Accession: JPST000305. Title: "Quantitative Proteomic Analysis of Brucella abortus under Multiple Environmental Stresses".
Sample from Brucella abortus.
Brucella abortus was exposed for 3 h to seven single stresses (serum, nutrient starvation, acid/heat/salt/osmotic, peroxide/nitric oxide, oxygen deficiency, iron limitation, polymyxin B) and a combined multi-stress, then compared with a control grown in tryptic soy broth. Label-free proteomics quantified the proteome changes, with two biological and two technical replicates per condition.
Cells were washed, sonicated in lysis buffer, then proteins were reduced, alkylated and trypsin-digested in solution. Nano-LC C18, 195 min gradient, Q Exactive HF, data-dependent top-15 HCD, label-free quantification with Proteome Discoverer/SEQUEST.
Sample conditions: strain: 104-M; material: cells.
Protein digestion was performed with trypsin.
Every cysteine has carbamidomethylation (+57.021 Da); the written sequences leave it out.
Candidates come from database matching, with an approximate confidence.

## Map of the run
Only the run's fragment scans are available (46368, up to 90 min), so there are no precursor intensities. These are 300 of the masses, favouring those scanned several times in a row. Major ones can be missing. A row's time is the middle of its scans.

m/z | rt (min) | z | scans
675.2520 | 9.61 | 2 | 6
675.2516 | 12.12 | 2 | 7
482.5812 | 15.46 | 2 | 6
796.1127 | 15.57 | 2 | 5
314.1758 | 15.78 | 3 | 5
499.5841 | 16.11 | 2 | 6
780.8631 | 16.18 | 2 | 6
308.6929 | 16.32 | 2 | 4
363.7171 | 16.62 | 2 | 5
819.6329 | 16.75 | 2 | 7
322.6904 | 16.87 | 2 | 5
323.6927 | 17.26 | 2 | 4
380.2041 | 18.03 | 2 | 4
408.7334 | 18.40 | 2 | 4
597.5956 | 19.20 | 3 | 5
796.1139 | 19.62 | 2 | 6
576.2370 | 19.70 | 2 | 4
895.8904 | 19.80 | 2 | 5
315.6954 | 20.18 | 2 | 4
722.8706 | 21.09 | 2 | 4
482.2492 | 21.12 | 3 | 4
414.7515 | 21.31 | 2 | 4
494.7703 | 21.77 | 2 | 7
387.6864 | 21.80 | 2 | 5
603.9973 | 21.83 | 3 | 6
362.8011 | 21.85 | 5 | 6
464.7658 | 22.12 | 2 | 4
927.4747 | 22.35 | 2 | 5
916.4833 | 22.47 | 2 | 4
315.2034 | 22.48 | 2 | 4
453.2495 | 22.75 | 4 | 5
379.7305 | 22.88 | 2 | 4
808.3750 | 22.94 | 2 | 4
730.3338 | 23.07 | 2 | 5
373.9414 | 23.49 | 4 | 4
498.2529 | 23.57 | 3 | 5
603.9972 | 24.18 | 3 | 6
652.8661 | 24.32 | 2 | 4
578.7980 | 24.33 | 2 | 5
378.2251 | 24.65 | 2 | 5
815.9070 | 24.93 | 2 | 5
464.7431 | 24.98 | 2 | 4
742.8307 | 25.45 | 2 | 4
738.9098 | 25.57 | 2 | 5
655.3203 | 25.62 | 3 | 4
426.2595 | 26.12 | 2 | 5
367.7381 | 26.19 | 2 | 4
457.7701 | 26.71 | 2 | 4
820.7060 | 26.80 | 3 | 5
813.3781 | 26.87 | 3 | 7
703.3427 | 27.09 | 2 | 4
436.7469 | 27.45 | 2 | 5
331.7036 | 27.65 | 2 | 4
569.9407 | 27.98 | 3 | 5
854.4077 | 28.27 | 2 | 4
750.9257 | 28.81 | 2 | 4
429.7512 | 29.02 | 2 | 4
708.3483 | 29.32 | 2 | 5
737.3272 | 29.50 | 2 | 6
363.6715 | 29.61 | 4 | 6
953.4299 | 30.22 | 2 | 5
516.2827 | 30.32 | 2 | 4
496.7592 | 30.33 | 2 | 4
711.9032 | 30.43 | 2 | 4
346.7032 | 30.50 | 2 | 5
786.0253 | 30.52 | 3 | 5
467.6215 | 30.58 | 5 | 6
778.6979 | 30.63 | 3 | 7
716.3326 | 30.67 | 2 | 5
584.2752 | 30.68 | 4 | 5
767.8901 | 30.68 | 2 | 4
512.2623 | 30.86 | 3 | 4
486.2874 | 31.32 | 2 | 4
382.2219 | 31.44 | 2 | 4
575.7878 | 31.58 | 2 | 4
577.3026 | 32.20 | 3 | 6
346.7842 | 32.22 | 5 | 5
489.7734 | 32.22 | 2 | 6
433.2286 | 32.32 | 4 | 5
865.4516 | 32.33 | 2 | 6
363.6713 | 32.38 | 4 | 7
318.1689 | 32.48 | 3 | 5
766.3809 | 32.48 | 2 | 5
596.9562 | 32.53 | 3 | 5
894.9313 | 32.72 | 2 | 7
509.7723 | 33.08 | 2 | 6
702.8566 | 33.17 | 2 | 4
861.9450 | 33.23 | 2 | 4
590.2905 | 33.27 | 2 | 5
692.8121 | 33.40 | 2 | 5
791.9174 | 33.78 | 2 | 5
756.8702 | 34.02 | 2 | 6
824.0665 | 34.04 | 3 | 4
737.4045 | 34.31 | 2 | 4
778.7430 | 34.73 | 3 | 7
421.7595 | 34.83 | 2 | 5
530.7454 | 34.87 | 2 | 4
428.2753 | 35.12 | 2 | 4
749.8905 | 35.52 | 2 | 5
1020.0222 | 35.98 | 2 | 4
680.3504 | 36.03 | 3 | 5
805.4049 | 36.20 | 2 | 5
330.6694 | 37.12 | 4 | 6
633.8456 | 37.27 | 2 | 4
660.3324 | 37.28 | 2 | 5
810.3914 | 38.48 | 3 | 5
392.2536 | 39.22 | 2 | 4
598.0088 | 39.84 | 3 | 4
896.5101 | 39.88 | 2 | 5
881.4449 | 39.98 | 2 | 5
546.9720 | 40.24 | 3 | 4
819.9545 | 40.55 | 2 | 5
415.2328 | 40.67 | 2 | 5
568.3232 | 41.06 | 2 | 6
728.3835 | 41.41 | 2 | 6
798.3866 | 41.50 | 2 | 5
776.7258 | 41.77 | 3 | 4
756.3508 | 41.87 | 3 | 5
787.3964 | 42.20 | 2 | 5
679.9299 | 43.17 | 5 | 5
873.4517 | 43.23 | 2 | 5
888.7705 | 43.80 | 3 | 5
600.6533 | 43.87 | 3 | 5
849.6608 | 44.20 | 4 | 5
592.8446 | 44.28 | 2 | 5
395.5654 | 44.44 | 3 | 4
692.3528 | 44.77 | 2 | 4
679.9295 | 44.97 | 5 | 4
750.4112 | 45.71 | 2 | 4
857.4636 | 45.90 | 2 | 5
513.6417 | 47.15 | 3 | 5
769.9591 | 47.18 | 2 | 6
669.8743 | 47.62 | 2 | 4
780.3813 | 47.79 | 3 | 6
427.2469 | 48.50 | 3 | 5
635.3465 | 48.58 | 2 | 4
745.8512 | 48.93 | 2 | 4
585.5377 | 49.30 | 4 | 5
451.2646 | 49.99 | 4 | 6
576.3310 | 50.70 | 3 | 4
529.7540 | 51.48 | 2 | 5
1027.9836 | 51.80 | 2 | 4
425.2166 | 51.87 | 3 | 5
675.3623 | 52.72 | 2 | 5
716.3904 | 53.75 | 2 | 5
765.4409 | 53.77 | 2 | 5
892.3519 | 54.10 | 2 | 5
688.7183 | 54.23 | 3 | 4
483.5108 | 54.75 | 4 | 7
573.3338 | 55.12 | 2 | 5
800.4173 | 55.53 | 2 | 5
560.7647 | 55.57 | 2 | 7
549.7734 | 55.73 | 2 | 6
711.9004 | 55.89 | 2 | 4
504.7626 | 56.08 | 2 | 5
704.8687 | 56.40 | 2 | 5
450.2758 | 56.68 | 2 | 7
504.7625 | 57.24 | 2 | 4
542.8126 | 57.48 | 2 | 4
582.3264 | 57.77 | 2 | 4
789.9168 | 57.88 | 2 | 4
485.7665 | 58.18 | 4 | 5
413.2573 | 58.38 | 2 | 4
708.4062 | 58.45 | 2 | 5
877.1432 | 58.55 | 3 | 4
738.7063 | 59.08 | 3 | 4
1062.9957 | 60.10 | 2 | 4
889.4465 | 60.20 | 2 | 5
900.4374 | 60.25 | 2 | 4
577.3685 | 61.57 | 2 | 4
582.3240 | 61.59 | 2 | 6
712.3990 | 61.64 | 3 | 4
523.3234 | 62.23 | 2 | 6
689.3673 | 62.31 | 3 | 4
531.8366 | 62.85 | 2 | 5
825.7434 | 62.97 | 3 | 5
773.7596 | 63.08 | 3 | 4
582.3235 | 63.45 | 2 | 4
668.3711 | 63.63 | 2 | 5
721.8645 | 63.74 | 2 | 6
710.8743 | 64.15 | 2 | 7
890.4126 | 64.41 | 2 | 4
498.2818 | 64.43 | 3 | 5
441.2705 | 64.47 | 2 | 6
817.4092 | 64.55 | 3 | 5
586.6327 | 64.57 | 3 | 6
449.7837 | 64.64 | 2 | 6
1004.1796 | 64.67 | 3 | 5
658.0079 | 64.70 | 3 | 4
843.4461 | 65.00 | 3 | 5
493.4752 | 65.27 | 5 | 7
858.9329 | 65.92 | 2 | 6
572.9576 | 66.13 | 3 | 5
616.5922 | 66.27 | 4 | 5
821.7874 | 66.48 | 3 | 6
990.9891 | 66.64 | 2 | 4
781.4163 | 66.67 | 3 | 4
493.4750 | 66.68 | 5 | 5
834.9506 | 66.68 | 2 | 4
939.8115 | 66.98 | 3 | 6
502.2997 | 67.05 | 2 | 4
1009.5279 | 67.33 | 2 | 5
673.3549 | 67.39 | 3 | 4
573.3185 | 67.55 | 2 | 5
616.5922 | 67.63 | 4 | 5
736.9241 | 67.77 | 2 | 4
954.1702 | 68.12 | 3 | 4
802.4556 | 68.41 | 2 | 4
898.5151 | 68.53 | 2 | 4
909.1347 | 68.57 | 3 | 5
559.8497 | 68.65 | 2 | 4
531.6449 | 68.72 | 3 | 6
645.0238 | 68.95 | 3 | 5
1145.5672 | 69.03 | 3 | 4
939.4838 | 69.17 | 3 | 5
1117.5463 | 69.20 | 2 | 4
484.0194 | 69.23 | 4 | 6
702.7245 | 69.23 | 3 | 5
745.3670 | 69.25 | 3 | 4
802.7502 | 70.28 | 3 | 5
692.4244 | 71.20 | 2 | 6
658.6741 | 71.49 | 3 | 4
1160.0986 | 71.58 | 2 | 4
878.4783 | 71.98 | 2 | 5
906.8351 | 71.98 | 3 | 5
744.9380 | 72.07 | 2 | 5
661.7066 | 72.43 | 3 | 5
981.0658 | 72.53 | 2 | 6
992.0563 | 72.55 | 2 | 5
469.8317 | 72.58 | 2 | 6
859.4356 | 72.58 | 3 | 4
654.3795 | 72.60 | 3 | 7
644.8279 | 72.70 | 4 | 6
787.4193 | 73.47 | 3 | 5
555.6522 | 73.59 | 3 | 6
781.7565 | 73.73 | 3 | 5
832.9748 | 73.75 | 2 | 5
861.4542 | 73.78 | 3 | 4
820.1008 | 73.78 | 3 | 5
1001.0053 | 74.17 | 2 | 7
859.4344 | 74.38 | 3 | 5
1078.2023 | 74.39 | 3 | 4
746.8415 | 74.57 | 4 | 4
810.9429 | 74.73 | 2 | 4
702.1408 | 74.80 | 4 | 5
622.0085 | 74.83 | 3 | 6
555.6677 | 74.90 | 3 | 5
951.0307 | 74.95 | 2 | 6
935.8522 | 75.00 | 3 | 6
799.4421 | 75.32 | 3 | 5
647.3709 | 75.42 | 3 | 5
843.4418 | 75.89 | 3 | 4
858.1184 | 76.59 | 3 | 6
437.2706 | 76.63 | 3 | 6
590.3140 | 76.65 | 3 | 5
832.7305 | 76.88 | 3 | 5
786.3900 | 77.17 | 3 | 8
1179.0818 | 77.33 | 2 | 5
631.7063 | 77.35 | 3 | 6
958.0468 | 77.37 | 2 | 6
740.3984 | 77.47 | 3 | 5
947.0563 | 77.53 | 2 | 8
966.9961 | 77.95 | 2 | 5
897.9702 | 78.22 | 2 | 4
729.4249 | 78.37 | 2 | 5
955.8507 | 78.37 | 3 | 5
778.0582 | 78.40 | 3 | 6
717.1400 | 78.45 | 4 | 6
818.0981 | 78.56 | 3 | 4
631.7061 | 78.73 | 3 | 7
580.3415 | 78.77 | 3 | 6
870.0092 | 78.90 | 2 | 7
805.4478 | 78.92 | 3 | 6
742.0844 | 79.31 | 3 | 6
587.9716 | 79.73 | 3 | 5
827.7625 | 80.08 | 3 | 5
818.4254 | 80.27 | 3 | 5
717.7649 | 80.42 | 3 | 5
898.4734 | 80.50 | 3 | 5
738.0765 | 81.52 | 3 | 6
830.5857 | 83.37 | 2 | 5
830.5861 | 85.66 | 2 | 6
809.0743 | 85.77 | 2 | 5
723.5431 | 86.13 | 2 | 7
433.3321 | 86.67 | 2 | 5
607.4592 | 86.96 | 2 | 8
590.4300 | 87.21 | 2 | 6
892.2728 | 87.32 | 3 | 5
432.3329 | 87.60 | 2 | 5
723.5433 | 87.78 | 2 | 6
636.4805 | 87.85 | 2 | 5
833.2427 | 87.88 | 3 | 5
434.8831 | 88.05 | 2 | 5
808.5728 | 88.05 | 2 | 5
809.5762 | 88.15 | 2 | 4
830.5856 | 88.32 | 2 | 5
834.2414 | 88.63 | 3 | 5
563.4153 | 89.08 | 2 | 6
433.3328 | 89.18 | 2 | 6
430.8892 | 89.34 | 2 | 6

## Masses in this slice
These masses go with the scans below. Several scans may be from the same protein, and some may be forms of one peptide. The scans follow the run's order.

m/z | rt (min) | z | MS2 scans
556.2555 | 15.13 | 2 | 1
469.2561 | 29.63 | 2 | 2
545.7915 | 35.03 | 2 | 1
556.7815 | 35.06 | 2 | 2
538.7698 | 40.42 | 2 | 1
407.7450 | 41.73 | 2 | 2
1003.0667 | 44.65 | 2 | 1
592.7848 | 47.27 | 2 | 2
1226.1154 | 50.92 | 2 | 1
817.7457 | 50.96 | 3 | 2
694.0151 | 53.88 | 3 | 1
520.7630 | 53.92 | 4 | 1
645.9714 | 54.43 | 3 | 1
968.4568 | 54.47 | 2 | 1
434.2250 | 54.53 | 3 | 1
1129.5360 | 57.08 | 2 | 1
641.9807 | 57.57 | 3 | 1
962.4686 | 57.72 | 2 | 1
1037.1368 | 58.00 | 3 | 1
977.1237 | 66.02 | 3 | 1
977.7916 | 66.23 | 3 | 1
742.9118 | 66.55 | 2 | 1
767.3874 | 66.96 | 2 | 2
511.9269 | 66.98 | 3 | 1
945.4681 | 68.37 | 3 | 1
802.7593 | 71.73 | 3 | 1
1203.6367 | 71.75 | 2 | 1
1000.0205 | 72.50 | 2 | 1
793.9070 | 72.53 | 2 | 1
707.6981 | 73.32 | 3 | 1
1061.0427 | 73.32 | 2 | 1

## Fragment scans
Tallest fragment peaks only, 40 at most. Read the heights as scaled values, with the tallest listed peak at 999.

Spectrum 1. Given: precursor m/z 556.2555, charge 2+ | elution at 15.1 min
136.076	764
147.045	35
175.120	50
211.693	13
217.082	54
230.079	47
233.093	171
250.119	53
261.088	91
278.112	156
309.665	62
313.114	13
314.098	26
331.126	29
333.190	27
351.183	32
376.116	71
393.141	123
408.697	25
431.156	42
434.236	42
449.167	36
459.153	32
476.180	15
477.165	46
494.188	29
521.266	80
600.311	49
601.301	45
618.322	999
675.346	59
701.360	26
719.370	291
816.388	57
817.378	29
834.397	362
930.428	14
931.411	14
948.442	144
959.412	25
Interpretation: YNDTPSTASR
Chance of being right: 99%
Not ruled out: none in contention
Assignments: 136.076: Y immonium; 175.120: y(1); 217.082: int DT; 230.079: int ND; 250.119: a(2); 261.088: b(2)-NH3; 278.112: b(2); 309.665: y(6)²⁺; 313.114: int NDT-H2O; 331.126: int NDT; 333.190: y(3); 351.183: y(7)-H2O²⁺; 376.116: b(3)-NH3; 393.141: b(3); 408.697: y(8)-H2O²⁺; 434.236: y(4); 476.180: b(4)-H2O; 477.165: b(4)-NH3; 494.188: b(4); 521.266: y(5); 600.311: y(6)-H2O; 601.301: y(6)-NH3; 618.322: y(6); 701.360: y(7)-H2O; 719.370: y(7); 816.388: y(8)-H2O; 817.378: y(8)-NH3; 834.397: y(8); 930.428: y(9)-H2O; 931.411: y(9)-NH3; 948.442: y(9)

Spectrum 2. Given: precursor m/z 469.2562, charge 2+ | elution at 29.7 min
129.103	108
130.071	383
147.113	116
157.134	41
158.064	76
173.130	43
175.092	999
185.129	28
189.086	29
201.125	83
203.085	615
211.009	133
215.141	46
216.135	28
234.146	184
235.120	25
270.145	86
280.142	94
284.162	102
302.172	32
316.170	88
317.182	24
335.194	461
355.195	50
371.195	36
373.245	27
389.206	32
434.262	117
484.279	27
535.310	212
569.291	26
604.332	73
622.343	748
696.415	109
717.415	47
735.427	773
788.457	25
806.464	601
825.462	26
Interpretation: MALSTVTSK
Chance of being right: 99%
Not ruled out: none in contention
Assignments: 129.103: y(1)-H2O; 147.113: y(1); 157.134: int AL-CO; 173.130: int LS-CO; 175.092: a(2); 185.129: int AL; 189.086: int ST; 201.125: int LS; 203.085: b(2); 216.135: y(2)-H2O; 234.146: y(2); 284.162: int LST-H2O; 302.172: int LST; 316.170: b(3); 317.182: y(3)-H2O; 335.194: y(3); 389.206: int STVT; 434.262: y(4); 535.310: y(5); 604.332: y(6)-H2O; 622.343: y(6); 717.415: y(7)-H2O; 735.427: y(7); 788.457: y(8)-H2O; 806.464: y(8)

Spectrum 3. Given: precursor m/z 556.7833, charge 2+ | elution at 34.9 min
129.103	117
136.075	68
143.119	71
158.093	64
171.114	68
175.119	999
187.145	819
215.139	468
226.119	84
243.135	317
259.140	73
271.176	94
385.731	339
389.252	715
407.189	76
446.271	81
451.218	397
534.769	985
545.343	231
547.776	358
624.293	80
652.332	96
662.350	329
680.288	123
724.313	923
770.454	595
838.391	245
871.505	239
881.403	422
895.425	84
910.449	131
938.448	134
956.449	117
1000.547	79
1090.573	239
Interpretation: not identified

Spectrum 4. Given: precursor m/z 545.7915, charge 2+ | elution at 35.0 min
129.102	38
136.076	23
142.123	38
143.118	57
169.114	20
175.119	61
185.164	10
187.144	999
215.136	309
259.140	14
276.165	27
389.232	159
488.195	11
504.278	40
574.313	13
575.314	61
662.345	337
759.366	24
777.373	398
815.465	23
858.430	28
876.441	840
Interpretation: TIVDSADITR
Chance of being right: 99%
Not ruled out: none in contention
Assignments: 175.119: y(1); 187.144: a(2); 215.136: b(2); 259.140: y(2)-NH3; 276.165: y(2); 504.278: y(4); 575.314: y(5); 662.345: y(6); 759.366: y(7)-H2O; 777.373: y(7); 858.430: y(8)-H2O; 876.441: y(8)

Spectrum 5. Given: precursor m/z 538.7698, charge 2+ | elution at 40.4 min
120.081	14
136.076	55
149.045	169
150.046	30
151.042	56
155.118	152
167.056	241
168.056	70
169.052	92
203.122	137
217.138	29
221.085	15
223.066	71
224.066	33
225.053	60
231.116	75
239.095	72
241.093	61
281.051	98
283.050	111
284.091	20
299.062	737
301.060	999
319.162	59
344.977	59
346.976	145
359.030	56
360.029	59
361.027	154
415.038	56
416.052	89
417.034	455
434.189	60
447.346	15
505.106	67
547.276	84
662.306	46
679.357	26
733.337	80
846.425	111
Interpretation: VMIADLN(deam)GDK
Chance of being right: 90%
Not ruled out: none in contention
Assignments: 203.122: a(2); 231.116: b(2); 319.162: y(3); 434.189: y(4); 547.276: y(5); 662.306: y(6); 733.337: y(7); 846.425: y(8)

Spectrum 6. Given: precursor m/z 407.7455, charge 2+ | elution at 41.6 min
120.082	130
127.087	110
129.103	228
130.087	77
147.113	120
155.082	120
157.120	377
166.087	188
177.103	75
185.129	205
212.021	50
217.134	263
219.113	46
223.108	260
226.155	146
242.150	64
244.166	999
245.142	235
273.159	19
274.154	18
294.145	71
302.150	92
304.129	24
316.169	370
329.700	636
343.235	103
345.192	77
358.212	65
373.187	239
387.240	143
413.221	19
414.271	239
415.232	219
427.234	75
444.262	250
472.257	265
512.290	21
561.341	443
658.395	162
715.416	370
Interpretation: VGPFAVPK
Chance of being right: 99%
Not ruled out: none in contention
Assignments: 120.082: F immonium; 127.087: int GP-CO; 129.103: a(2); 130.087: y(1)-NH3; 147.113: y(1); 155.082: int GP; 219.113: int FA; 226.155: a(3); 244.166: y(2); 302.150: int GPF; 316.169: int PFA; 329.700: y(6)²⁺; 343.235: y(3); 358.212: y(7)²⁺; 373.187: int GPFA; 414.271: y(4); 415.232: int PFAV; 444.262: a(5); 472.257: b(5); 512.290: int PFAVP; 561.341: y(5); 658.395: y(6); 715.416: y(7)

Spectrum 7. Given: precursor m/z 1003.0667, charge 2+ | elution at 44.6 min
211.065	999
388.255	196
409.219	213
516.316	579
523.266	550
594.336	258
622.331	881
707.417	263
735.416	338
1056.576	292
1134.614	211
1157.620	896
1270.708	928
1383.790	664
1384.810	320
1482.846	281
Interpretation: LTGHNVIITGGAQNIGAGIAK
Chance of being right: 90%
Not ruled out: none in contention
Assignments: 388.255: y(4); 409.219: b(4); 516.316: y(6); 523.266: b(5); 594.336: a(6); 622.331: b(6); 707.417: a(7); 735.416: b(7); 1056.576: y(12); 1134.614: b(12); 1157.620: y(13); 1270.708: y(14); 1383.790: y(15); 1482.846: y(16)

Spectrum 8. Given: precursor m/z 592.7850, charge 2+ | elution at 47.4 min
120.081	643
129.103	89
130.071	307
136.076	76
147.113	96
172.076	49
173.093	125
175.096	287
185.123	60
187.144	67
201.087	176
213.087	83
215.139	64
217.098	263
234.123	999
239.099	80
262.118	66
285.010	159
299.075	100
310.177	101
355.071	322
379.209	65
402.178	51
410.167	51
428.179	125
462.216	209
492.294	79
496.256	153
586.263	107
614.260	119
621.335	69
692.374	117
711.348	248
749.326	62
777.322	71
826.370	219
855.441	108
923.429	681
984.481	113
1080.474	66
Interpretation: AEEYAELGFR
Chance of being right: 99%
Not ruled out: none in contention
Assignments: 120.081: F immonium; 136.076: Y immonium; 173.093: a(2); 201.087: b(2); 379.209: y(3); 492.294: y(4); 621.335: y(5); 692.374: y(6); 855.441: y(7); 984.481: y(8)

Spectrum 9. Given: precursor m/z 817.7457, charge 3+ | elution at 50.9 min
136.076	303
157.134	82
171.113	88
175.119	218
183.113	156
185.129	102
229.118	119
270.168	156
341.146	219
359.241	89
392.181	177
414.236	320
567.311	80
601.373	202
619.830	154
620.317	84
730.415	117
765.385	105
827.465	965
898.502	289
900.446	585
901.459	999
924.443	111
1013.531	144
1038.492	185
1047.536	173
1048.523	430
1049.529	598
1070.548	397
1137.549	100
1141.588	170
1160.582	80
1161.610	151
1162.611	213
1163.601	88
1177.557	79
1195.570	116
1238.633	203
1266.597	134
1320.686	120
Interpretation: IDYINPHATSTPAGDAPEIEAIR
Chance of being right: 99%
Not ruled out: none in contention
Assignments: 136.076: Y immonium; 157.134: int AI-CO; 175.119: y(1); 185.129: int AI; 229.118: b(2); 341.146: int PAGD; 359.241: y(3); 392.181: b(3); 414.236: y(7)²⁺; 601.373: y(5); 619.830: y(12)²⁺; 730.415: y(6); 827.465: y(7); 898.502: y(8); 1013.531: y(9); 1038.492: b(20)-NH3²⁺; 1070.548: y(10); 1141.588: y(11); 1160.582: y(22)-H2O²⁺; 1195.570: b(11)-H2O; 1238.633: y(12)

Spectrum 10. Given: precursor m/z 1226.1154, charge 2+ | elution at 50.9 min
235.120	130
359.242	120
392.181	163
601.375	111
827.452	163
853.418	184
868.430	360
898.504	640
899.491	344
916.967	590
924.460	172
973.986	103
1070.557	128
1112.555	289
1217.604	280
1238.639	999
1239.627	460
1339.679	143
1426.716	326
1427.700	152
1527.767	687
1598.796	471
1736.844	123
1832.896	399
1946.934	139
Same neutral mass as scan 9, in a different charge state and at about the same time. The peaks in common include that scan's b(3), y(3), y(5), y(7), y(8), y(10) and y(12).
Interpretation: IDYINPHATSTPAGDAPEIEAIR
Chance of being right: 99%
Not ruled out: none in contention
Assignments: 235.120: int PH; 359.242: y(3); 392.181: b(3); 601.375: y(5); 827.452: y(7); 853.418: b(7); 868.430: y(17)²⁺; 898.504: y(8); 916.967: y(18)²⁺; 924.460: b(8); 973.986: y(19)²⁺; 1070.557: y(10); 1112.555: b(10); 1217.604: precursor-NH3²⁺; 1238.639: y(12); 1339.679: y(13); 1426.716: y(14); 1527.767: y(15); 1598.796: y(16); 1832.896: y(18); 1946.934: y(19)

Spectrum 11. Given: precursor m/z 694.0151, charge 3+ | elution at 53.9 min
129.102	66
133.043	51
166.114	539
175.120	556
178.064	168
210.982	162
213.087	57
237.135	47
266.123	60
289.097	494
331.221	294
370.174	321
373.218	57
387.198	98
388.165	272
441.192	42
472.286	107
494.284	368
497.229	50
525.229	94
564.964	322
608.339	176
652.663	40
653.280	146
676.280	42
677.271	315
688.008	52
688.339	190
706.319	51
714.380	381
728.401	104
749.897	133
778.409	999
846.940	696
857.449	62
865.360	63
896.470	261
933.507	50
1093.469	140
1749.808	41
Interpretation: CQVHGAPDIDIESLVDRR
Chance of being right: 99%
Not ruled out: none in contention
Assignments: 133.043: a(1); 166.114: y(2)²⁺; 175.120: y(1); 213.087: int PD; 237.135: int VH; 266.123: int HGA; 289.097: b(2); 331.221: y(2); 373.218: y(6)²⁺; 388.165: b(3); 494.284: y(8)²⁺; 497.229: a(4); 525.229: b(4); 564.964: y(15)³⁺; 608.339: y(10)²⁺; 653.280: b(6); 688.008: precursor-H2O³⁺; 688.339: precursor-NH3³⁺; 714.380: y(12)²⁺; 728.401: y(6)-NH3; 749.897: y(13)²⁺; 778.409: y(14)²⁺; 846.940: y(15)²⁺; 857.449: y(7)-NH3; 865.360: b(8); 896.470: y(16)²⁺; 1093.469: b(10); 1749.808: b(16)

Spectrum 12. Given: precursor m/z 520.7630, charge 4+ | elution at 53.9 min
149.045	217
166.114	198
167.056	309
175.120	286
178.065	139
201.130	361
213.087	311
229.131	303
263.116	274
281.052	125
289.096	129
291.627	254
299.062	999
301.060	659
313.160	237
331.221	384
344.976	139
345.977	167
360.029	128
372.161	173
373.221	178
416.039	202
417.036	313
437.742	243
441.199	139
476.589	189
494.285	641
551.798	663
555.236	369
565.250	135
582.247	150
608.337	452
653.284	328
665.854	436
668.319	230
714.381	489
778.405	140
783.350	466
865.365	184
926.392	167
The same neutral mass as scan 11, at another charge and at about the same time. Shared peaks include scan 11's y(1), y(2), y(2)²⁺, y(6)²⁺, y(8)²⁺, y(10)²⁺, y(12)²⁺ and y(14)²⁺.
Interpretation: CQVHGAPDIDIESLVDRR
Chance of being right: 99%
Not ruled out: none in contention
Assignments: 166.114: y(2)²⁺; 175.120: y(1); 213.087: int PD; 263.116: b(4)²⁺; 289.096: b(2); 291.627: b(5)²⁺; 331.221: y(2); 373.221: y(6)²⁺; 437.742: y(7)²⁺; 441.199: int PDID; 476.589: y(12)³⁺; 494.285: y(8)²⁺; 551.798: y(9)²⁺; 582.247: b(5); 608.337: y(10)²⁺; 653.284: b(6); 665.854: y(11)²⁺; 714.381: y(12)²⁺; 778.405: y(14)²⁺; 865.365: b(8)

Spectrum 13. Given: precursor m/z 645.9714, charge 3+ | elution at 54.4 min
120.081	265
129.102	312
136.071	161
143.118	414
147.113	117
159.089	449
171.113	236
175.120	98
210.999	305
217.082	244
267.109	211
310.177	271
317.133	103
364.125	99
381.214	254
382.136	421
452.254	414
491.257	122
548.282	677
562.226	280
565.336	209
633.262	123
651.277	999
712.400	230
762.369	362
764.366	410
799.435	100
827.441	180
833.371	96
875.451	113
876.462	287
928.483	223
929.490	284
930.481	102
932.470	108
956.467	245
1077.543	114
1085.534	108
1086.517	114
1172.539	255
Interpretation: HEDPTAISEEDFIAAYK
Chance of being right: 99%
Not ruled out: none in contention
Assignments: 120.081: F immonium; 129.102: y(1)-H2O; 147.113: y(1); 217.082: int SE; 267.109: b(2); 310.177: y(2); 317.133: b(6)-H2O²⁺; 364.125: b(3)-H2O; 381.214: y(3); 382.136: b(3); 452.254: y(4); 562.226: b(5)-H2O; 565.336: y(5); 633.262: b(6)-H2O; 651.277: b(6); 712.400: y(6); 764.366: b(7); 827.441: y(7); 833.371: b(8)-H2O; 956.467: y(8); 1085.534: y(9); 1172.539: y(10)

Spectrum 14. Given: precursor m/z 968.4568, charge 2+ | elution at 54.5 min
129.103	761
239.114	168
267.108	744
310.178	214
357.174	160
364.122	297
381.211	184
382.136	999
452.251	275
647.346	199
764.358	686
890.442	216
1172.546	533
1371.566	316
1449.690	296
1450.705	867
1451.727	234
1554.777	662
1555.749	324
The same neutral mass as scan 13, at another charge and at about the same time. The peaks in common include scan 13's b(2), b(3), b(7), y(2), y(3), y(4) and y(10).
Interpretation: HEDPTAISEEDFIAAYK
Chance of being right: 90%
Not ruled out: none in contention
Assignments: 129.103: y(1)-H2O; 239.114: a(2); 267.108: b(2); 310.178: y(2); 364.122: b(3)-H2O; 381.211: y(3); 382.136: b(3); 452.251: y(4); 764.358: b(7); 1172.546: y(10); 1371.566: b(12); 1554.777: y(14)

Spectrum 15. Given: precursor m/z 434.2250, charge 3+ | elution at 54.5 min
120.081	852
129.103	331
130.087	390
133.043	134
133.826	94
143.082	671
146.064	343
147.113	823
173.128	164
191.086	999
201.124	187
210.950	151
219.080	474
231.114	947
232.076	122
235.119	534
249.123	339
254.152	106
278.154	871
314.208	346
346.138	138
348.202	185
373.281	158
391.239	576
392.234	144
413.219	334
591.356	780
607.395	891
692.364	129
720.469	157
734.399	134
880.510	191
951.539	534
Interpretation: MSMACLPHLLK
Chance of being right: 99%
Not ruled out: none in contention
Assignments: 129.103: y(1)-H2O; 130.087: y(1)-NH3; 133.043: C(cam) immonium; 147.113: y(1); 191.086: a(2); 219.080: b(2); 348.202: int LPH; 373.281: y(3); 607.395: y(5); 720.469: y(6); 880.510: y(7); 951.539: y(8)

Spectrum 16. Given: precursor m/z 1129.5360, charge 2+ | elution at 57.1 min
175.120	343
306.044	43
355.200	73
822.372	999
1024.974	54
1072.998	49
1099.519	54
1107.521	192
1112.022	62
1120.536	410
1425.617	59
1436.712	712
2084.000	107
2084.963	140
Interpretation: unassigned

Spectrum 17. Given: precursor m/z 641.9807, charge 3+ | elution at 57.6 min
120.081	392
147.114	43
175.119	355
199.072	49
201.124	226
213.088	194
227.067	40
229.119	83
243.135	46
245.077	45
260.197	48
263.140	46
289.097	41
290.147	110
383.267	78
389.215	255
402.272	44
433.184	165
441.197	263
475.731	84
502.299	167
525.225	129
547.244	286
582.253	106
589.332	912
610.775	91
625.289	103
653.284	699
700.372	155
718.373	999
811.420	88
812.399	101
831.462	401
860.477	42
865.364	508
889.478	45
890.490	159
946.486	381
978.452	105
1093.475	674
Against scan 12, this peptide measures about 156.10 Da lighter. Shared peaks include scan 12's b(2), b(5), b(6), b(8) and y(1).
Interpretation: CQVHGAPDIDIESLVDR
Chance of being right: 99%
Not ruled out: none in contention
Assignments: 175.119: y(1); 201.124: int SL; 213.088: int PD; 229.119: int DI; 243.135: int IE; 289.097: b(2); 290.147: y(2); 389.215: y(3); 433.184: b(8)²⁺; 441.197: int PDID; 502.299: y(4); 525.225: b(4); 547.244: b(10)²⁺; 582.253: b(5); 589.332: y(5); 625.289: a(6); 653.284: b(6); 718.373: y(6); 831.462: y(7); 865.364: b(8); 946.486: y(8); 978.452: b(9); 1093.475: b(10)

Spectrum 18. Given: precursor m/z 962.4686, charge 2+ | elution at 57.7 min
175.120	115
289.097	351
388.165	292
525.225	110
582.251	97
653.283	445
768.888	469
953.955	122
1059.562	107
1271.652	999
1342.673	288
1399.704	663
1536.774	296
Same neutral mass as scan 17, at another charge and at about the same time. The peaks in common include scan 17's b(2), b(4), b(5), b(6) and y(1).
Interpretation: CQVHGAPDIDIESLVDR
Chance of being right: 90%
Not ruled out: none in contention
Assignments: 175.120: y(1); 289.097: b(2); 388.165: b(3); 525.225: b(4); 582.251: b(5); 653.283: b(6); 768.888: y(14)²⁺; 953.955: precursor-NH3²⁺; 1059.562: y(9); 1271.652: y(11); 1342.673: y(12); 1399.704: y(13); 1536.774: y(14)

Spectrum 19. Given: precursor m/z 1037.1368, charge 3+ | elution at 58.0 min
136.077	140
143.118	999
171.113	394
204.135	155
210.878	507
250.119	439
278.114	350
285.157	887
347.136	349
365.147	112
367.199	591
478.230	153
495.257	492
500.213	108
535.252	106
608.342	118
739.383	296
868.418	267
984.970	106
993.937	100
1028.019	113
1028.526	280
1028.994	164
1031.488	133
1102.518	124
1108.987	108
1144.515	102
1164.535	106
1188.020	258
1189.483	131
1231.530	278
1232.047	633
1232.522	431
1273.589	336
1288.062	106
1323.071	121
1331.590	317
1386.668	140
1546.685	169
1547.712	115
Interpretation: GINYSISSACATSNHCIGNAYEMIQYGK
Chance of being right: 99%
Not ruled out: none in contention
Assignments: 136.077: Y immonium; 143.118: a(2); 171.113: b(2); 204.135: y(2); 250.119: int NY-CO; 278.114: int NY; 285.157: b(3); 347.136: int NYS-H2O; 365.147: int NYS; 367.199: y(3); 478.230: y(4)-NH3; 495.257: y(4); 535.252: b(5); 608.342: y(5); 739.383: y(6); 868.418: y(7); 1031.488: y(8); 1102.518: y(9); 1108.987: y(19)²⁺; 1188.020: y(21)²⁺; 1231.530: y(22)²⁺; 1273.589: y(11); 1288.062: y(23)²⁺; 1323.071: y(24)-NH3²⁺; 1331.590: y(24)²⁺; 1386.668: y(12)

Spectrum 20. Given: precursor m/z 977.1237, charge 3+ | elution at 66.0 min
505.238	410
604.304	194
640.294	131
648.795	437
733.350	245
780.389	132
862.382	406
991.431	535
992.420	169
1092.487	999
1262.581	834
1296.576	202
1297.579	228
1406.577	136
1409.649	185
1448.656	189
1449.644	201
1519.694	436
Interpretation: GTAWNHIAMDQAIADAGLTEEEVSNER selected as M+1
Chance of being right: 90%
Not ruled out: none in contention
Assignments: 505.238: y(4); 604.304: y(5); 648.795: b(12)²⁺; 733.350: y(6); 780.389: b(7); 862.382: y(7); 991.431: y(8); 1092.487: y(9); 1262.581: y(11); 1296.576: b(12); 1297.579: b(12)+i; 1409.649: b(13); 1448.656: y(13); 1519.694: y(14)

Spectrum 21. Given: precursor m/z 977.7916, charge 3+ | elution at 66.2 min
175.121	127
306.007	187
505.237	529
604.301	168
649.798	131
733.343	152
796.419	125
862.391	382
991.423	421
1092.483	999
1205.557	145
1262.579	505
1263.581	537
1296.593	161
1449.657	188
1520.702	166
Interpretation: GTAWNHIAMDQAIADAGLTEEEVSNER selected as M+3
Chance of being right: 90%
Not ruled out: none in contention
Assignments: 175.121: y(1); 505.237: y(4); 604.301: y(5); 733.343: y(6); 862.391: y(7); 991.423: y(8); 1092.483: y(9); 1205.557: y(10); 1262.579: y(11); 1263.581: y(11)+i; 1296.593: b(12)

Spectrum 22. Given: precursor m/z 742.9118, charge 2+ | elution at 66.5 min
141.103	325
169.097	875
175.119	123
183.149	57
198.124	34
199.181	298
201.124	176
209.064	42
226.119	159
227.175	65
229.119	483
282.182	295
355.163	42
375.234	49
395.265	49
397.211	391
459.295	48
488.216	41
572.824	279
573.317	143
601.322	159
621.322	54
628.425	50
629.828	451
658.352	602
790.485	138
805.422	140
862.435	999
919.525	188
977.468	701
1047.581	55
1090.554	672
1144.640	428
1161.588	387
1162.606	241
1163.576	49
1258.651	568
Interpretation: ILPALDGFGPESLR
Chance of being right: 99%
Not ruled out: none in contention
Assignments: 141.103: int PA-CO; 169.097: int PA; 175.119: y(1); 199.181: a(2); 201.124: int SL; 227.175: b(2); 282.182: int LPA; 375.234: y(3); 395.265: b(4); 397.211: int PALD; 601.322: y(5); 629.828: y(12)²⁺; 658.352: y(6); 805.422: y(7); 862.435: y(8); 977.468: y(9); 1090.554: y(10); 1161.588: y(11); 1258.651: y(12)
Further peaks fit a co-eluting peptide: VEIPQEAFIQALK, charge 2, m/z 743.42; its peaks: 229.119: b(2); 459.295: y(4); 790.485: y(7); 919.525: y(8); 1047.581: y(9); 1144.640: y(10)

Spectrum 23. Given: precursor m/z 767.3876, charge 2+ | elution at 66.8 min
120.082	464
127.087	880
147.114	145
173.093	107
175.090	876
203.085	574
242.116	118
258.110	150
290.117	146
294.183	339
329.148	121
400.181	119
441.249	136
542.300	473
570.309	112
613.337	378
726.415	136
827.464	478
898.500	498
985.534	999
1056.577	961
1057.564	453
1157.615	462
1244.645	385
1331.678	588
Interpretation: AMSSTASATLATFFK
Chance of being right: 99%
Not ruled out: none in contention
Assignments: 120.082: F immonium; 147.114: y(1); 173.093: int TA; 175.090: a(2); 203.085: b(2); 290.117: b(3); 294.183: y(2); 441.249: y(3); 542.300: y(4); 570.309: y(11)-H2O²⁺; 613.337: y(5); 726.415: y(6); 827.464: y(7); 898.500: y(8); 985.534: y(9); 1056.577: y(10); 1157.615: y(11); 1244.645: y(12); 1331.678: y(13)

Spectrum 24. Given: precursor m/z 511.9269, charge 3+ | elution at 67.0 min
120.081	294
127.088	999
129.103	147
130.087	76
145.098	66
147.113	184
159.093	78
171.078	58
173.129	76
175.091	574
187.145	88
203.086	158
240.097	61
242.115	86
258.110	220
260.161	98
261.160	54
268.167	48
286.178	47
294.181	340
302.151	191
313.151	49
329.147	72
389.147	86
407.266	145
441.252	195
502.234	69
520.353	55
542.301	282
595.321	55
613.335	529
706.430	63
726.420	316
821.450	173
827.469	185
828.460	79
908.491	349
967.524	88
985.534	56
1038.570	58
The same neutral mass as scan 23, in a different charge state and at about the same time. Recurring here: that scan's y(1), y(2), y(3), y(4), y(5), y(6), y(7) and y(9).
Interpretation: AMSSTASATLATFFK
Chance of being right: 99%
Not ruled out: none in contention
Assignments: 120.081: F immonium; 129.103: y(1)-H2O; 130.087: y(1)-NH3; 147.113: y(1); 175.091: a(2); 203.086: b(2); 268.167: int ATL-H2O; 286.178: int ATL; 294.181: y(2); 441.252: y(3); 542.301: y(4); 595.321: y(5)-H2O; 613.335: y(5); 726.420: y(6); 827.469: y(7); 967.524: y(9)-H2O; 985.534: y(9); 1038.570: y(10)-H2O
Further peaks fit a co-eluting peptide: ISDWLFLK, charge 2, m/z 511.29; its peaks: 407.266: y(3); 502.234: b(4); 520.353: y(4); 706.430: y(5); 908.491: y(7)

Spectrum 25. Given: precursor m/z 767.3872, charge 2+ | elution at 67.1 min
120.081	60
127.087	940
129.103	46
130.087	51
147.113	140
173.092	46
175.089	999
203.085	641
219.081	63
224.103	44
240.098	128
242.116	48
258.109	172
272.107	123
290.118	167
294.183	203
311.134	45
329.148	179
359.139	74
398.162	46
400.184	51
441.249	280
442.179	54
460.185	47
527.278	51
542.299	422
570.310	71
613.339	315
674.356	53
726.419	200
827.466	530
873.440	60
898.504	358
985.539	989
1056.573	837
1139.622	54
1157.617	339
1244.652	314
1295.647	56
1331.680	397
The same precursor as scan 23 and at about the same time. Shared peaks include that scan's y(6), y(7), y(8), y(9), y(10), y(11), y(12) and y(13).
Interpretation: AMSSTASATLATFFK
Chance of being right: 99%
Not ruled out: none in contention
Assignments: 120.081: F immonium; 129.103: y(1)-H2O; 130.087: y(1)-NH3; 147.113: y(1); 173.092: int TA; 175.089: a(2); 203.085: b(2); 219.081: int MS; 272.107: b(3)-H2O; 290.118: b(3); 294.183: y(2); 359.139: b(4)-H2O; 441.249: y(3); 460.185: b(5)-H2O; 542.299: y(4); 570.310: y(11)-H2O²⁺; 613.339: y(5); 726.419: y(6); 827.466: y(7); 898.504: y(8); 985.539: y(9); 1056.573: y(10); 1139.622: y(11)-H2O; 1157.617: y(11); 1244.652: y(12); 1331.680: y(13)

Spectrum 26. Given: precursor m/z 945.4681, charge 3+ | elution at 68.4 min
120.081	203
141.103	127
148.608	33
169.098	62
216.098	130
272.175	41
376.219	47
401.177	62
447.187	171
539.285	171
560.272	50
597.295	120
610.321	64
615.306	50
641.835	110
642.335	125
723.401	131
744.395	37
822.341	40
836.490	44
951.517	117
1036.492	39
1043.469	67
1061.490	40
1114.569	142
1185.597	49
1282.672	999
Interpretation: SQNATITNSGSFSSAVPAYDILAYGTAK
Chance of being right: 90%
Not ruled out: none in contention
Assignments: 120.081: F immonium; 141.103: int PA-CO; 169.098: int PA; 216.098: b(2); 376.219: y(4); 401.177: b(4); 447.187: int PAYD; 539.285: y(5); 560.272: int PAYDI; 597.295: b(6)-H2O; 610.321: y(6); 615.306: b(6); 641.835: y(12)²⁺; 642.335: y(12)²⁺+i; 723.401: y(7); 836.490: y(8); 951.517: y(9); 1043.469: b(11)-H2O; 1061.490: b(11); 1114.569: y(10); 1185.597: y(11); 1282.672: y(12)

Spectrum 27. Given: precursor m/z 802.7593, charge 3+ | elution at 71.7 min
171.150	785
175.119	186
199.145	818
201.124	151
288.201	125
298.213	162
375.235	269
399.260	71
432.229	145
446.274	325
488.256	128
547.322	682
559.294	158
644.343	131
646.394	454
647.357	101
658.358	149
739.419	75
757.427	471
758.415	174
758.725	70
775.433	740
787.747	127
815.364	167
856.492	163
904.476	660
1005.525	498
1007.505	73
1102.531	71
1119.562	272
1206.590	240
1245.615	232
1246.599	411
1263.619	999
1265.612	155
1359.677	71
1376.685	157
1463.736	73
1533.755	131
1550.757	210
Interpretation: VVVTGMGIVSSIGSNTEEVTASLR
Chance of being right: 99%
Not ruled out: none in contention
Assignments: 171.150: a(2); 175.119: y(1); 199.145: b(2); 201.124: int VT; 288.201: y(2); 298.213: b(3); 375.235: y(3); 399.260: b(4); 446.274: y(4); 547.322: y(5); 644.343: b(7); 646.394: y(6); 739.419: b(8)-H2O; 757.427: b(8); 758.415: y(7)-NH3; 775.433: y(7); 856.492: b(9); 904.476: y(8); 1005.525: y(9); 1102.531: y(10)-NH3; 1119.562: y(10); 1206.590: y(11); 1245.615: y(12)-H2O; 1246.599: y(12)-NH3; 1263.619: y(12); 1359.677: y(13)-NH3; 1376.685: y(13); 1463.736: y(14); 1533.755: y(15)-NH3; 1550.757: y(15)

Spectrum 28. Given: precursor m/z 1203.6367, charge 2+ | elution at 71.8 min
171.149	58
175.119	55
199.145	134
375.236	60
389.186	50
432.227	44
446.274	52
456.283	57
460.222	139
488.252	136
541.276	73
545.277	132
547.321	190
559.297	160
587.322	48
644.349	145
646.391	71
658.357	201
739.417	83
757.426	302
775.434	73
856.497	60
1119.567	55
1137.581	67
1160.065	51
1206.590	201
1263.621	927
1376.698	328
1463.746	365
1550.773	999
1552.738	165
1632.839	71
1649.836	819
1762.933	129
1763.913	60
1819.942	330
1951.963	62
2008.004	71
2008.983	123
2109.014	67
Same neutral mass as scan 27, at another charge and at about the same time. The peaks in common include that scan's y(6), y(7), y(10), y(11), y(12), y(13), y(14) and y(15).
Interpretation: VVVTGMGIVSSIGSNTEEVTASLR
Chance of being right: 99%
Not ruled out: none in contention
Assignments: 171.149: a(2); 175.119: y(1); 199.145: b(2); 375.236: y(3); 389.186: int VTGM; 446.274: y(4); 456.283: b(5); 547.321: y(5); 587.322: b(6); 644.349: b(7); 646.391: y(6); 739.417: b(8)-H2O; 757.426: b(8); 775.434: y(7); 856.497: b(9); 1119.567: y(10); 1206.590: y(11); 1263.621: y(12); 1376.698: y(13); 1463.746: y(14); 1550.773: y(15); 1649.836: y(16); 1762.933: y(17); 1819.942: y(18); 2008.004: y(20)

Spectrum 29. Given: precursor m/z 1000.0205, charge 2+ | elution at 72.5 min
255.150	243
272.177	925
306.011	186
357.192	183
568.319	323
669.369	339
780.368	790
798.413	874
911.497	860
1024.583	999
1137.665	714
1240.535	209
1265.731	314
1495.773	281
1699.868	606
Interpretation: WIGFDDGALLIETPAGPAR
Chance of being right: 99%
Not ruled out: none in contention
Assignments: 272.177: a(2); 357.192: b(3); 568.319: y(6); 669.369: y(7); 798.413: y(8); 911.497: y(9); 1024.583: y(10); 1137.665: y(11); 1265.731: y(13); 1495.773: y(15); 1699.868: y(17)

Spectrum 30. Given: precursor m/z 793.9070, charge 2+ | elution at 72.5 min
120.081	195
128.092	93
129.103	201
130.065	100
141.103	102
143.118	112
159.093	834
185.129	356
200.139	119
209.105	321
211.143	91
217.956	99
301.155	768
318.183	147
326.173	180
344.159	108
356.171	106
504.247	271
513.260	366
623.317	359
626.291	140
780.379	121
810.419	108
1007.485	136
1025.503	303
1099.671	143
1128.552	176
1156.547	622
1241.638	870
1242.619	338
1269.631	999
Interpretation: AGRPEDIANTMLWL
Chance of being right: 85%
Not ruled out: other [15%]
Assignments: 159.093: W immonium; 185.129: int IA; 318.183: y(2); 504.247: b(10)-H2O²⁺; 513.260: b(10)²⁺; 626.291: b(6); 810.419: b(8); 1007.485: b(10)-H2O; 1025.503: b(10); 1128.552: a(11); 1156.547: b(11); 1241.638: a(12); 1269.631: b(12)

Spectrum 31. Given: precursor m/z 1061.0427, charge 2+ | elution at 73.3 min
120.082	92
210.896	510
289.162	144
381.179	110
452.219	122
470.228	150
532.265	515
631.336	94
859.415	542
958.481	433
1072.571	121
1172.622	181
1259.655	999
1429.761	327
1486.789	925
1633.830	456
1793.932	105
Interpretation: ETVSAFGGISTLVNNVGWGGR
Chance of being right: 99%
Not ruled out: none in contention
Assignments: 120.082: F immonium; 289.162: y(3); 470.228: b(5)-H2O; 532.265: y(5); 631.336: y(6); 859.415: y(8); 958.481: y(9); 1172.622: y(11); 1259.655: y(12); 1429.761: y(14); 1486.789: y(15); 1633.830: y(16)

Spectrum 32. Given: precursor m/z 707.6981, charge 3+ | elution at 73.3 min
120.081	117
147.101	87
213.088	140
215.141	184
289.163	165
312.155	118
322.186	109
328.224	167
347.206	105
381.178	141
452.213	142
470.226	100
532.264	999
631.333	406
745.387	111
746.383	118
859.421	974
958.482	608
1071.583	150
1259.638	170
The same neutral mass as scan 31, at another charge and at about the same time. Shared peaks include scan 31's y(3), y(5), y(6), y(8), y(9) and y(12).
Interpretation: ETVSAFGGISTLVNNVGWGGR
Chance of being right: 90%
Not ruled out: none in contention
Assignments: 120.081: F immonium; 213.088: b(2)-H2O; 215.141: int TL; 289.163: y(3); 312.155: b(3)-H2O; 470.226: b(5)-H2O; 532.264: y(5); 631.333: y(6); 745.387: y(7); 859.421: y(8); 958.482: y(9); 1071.583: y(10); 1259.638: y(12)

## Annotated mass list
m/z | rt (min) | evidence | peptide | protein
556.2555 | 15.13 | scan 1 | YNDTPSTASR | fabB
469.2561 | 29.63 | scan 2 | MALSTVTSK | fabB
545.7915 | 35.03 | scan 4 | TIVDSADITR | fabB
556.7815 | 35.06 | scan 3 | no label | -
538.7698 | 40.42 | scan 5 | VMIADLN(deam)GDK | Hypothetical 7-alpha-hydroxysteroid dehydrogenase (Q57BQ6)
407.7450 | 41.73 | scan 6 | VGPFAVPK | fabB
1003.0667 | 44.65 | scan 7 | LTGHNVIITGGAQNIGAGIAK | Hypothetical 7-alpha-hydroxysteroid dehydrogenase (Q57BQ6)
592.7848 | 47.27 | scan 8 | AEEYAELGFR | fabB
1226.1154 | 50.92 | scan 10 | IDYINPHATSTPAGDAPEIEAIR | fabB
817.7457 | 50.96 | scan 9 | IDYINPHATSTPAGDAPEIEAIR | fabB
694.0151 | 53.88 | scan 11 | CQVHGAPDIDIESLVDRR | fabB
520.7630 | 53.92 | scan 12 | CQVHGAPDIDIESLVDRR | fabB
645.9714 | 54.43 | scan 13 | HEDPTAISEEDFIAAYK | Hypothetical 7-alpha-hydroxysteroid dehydrogenase (Q57BQ6)
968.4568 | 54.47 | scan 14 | HEDPTAISEEDFIAAYK | Hypothetical 7-alpha-hydroxysteroid dehydrogenase (Q57BQ6)
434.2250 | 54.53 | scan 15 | MSMACLPHLLK | Hypothetical 7-alpha-hydroxysteroid dehydrogenase (Q57BQ6)
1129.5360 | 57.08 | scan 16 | no label | -
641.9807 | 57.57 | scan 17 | CQVHGAPDIDIESLVDR | fabB
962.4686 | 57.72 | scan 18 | CQVHGAPDIDIESLVDR | fabB
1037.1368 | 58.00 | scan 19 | GINYSISSACATSNHCIGNAYEMIQYGK | fabB
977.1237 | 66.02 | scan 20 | GTAWNHIAMDQAIADAGLTEEEVSNER selected as M+1 | fabB
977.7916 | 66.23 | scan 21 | GTAWNHIAMDQAIADAGLTEEEVSNER selected as M+3 | fabB
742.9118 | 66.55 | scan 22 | ILPALDGFGPESLR | Uncharacterized protein (Q57D90)
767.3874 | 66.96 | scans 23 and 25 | AMSSTASATLATFFK | fabB
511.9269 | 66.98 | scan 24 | AMSSTASATLATFFK | fabB
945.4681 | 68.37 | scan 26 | SQNATITNSGSFSSAVPAYDILAYGTAK | Hypothetical 7-alpha-hydroxysteroid dehydrogenase (Q57BQ6)
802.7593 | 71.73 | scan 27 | VVVTGMGIVSSIGSNTEEVTASLR | fabB
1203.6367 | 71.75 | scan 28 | VVVTGMGIVSSIGSNTEEVTASLR | fabB
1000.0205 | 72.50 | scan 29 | WIGFDDGALLIETPAGPAR | Uncharacterized protein (Q57D90)
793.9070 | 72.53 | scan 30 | AGRPEDIANTMLWL | Hypothetical 7-alpha-hydroxysteroid dehydrogenase (Q57BQ6)
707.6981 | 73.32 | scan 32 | ETVSAFGGISTLVNNVGWGGR | Hypothetical 7-alpha-hydroxysteroid dehydrogenase (Q57BQ6)
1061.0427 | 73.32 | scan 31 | ETVSAFGGISTLVNNVGWGGR | Hypothetical 7-alpha-hydroxysteroid dehydrogenase (Q57BQ6)

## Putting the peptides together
- Scans 1, 2, 4, 6, 8, 9, 10, 11, 12, 17, 18, 19, 20, 21, 23, 24, 25, 27 and 28: 12 peptides of 3-oxoacyl-[acyl-carrier-protein] synthase 1 (fabB, Q57A94). These scans cover residues 4-27, 36-63, 71-97, 111-120, 127-149, 152-179, 209-218 and 281-312 of its 407 residues.
- Scans 5, 7, 13, 14, 15, 26, 30, 31 and 32: 7 peptides of Hypothetical 7-alpha-hydroxysteroid dehydrogenase (BruAb1_1605, Q57BQ6). These scans cover residues 11-31, 40-49, 84-121, 130-168 and 224-237 of its 264 residues.
- Scans 22 and 29: 2 peptides of Uncharacterized protein (BruAb1_1045, Q57D90). These scans cover residues 72-85 and 134-152 of its 402 residues.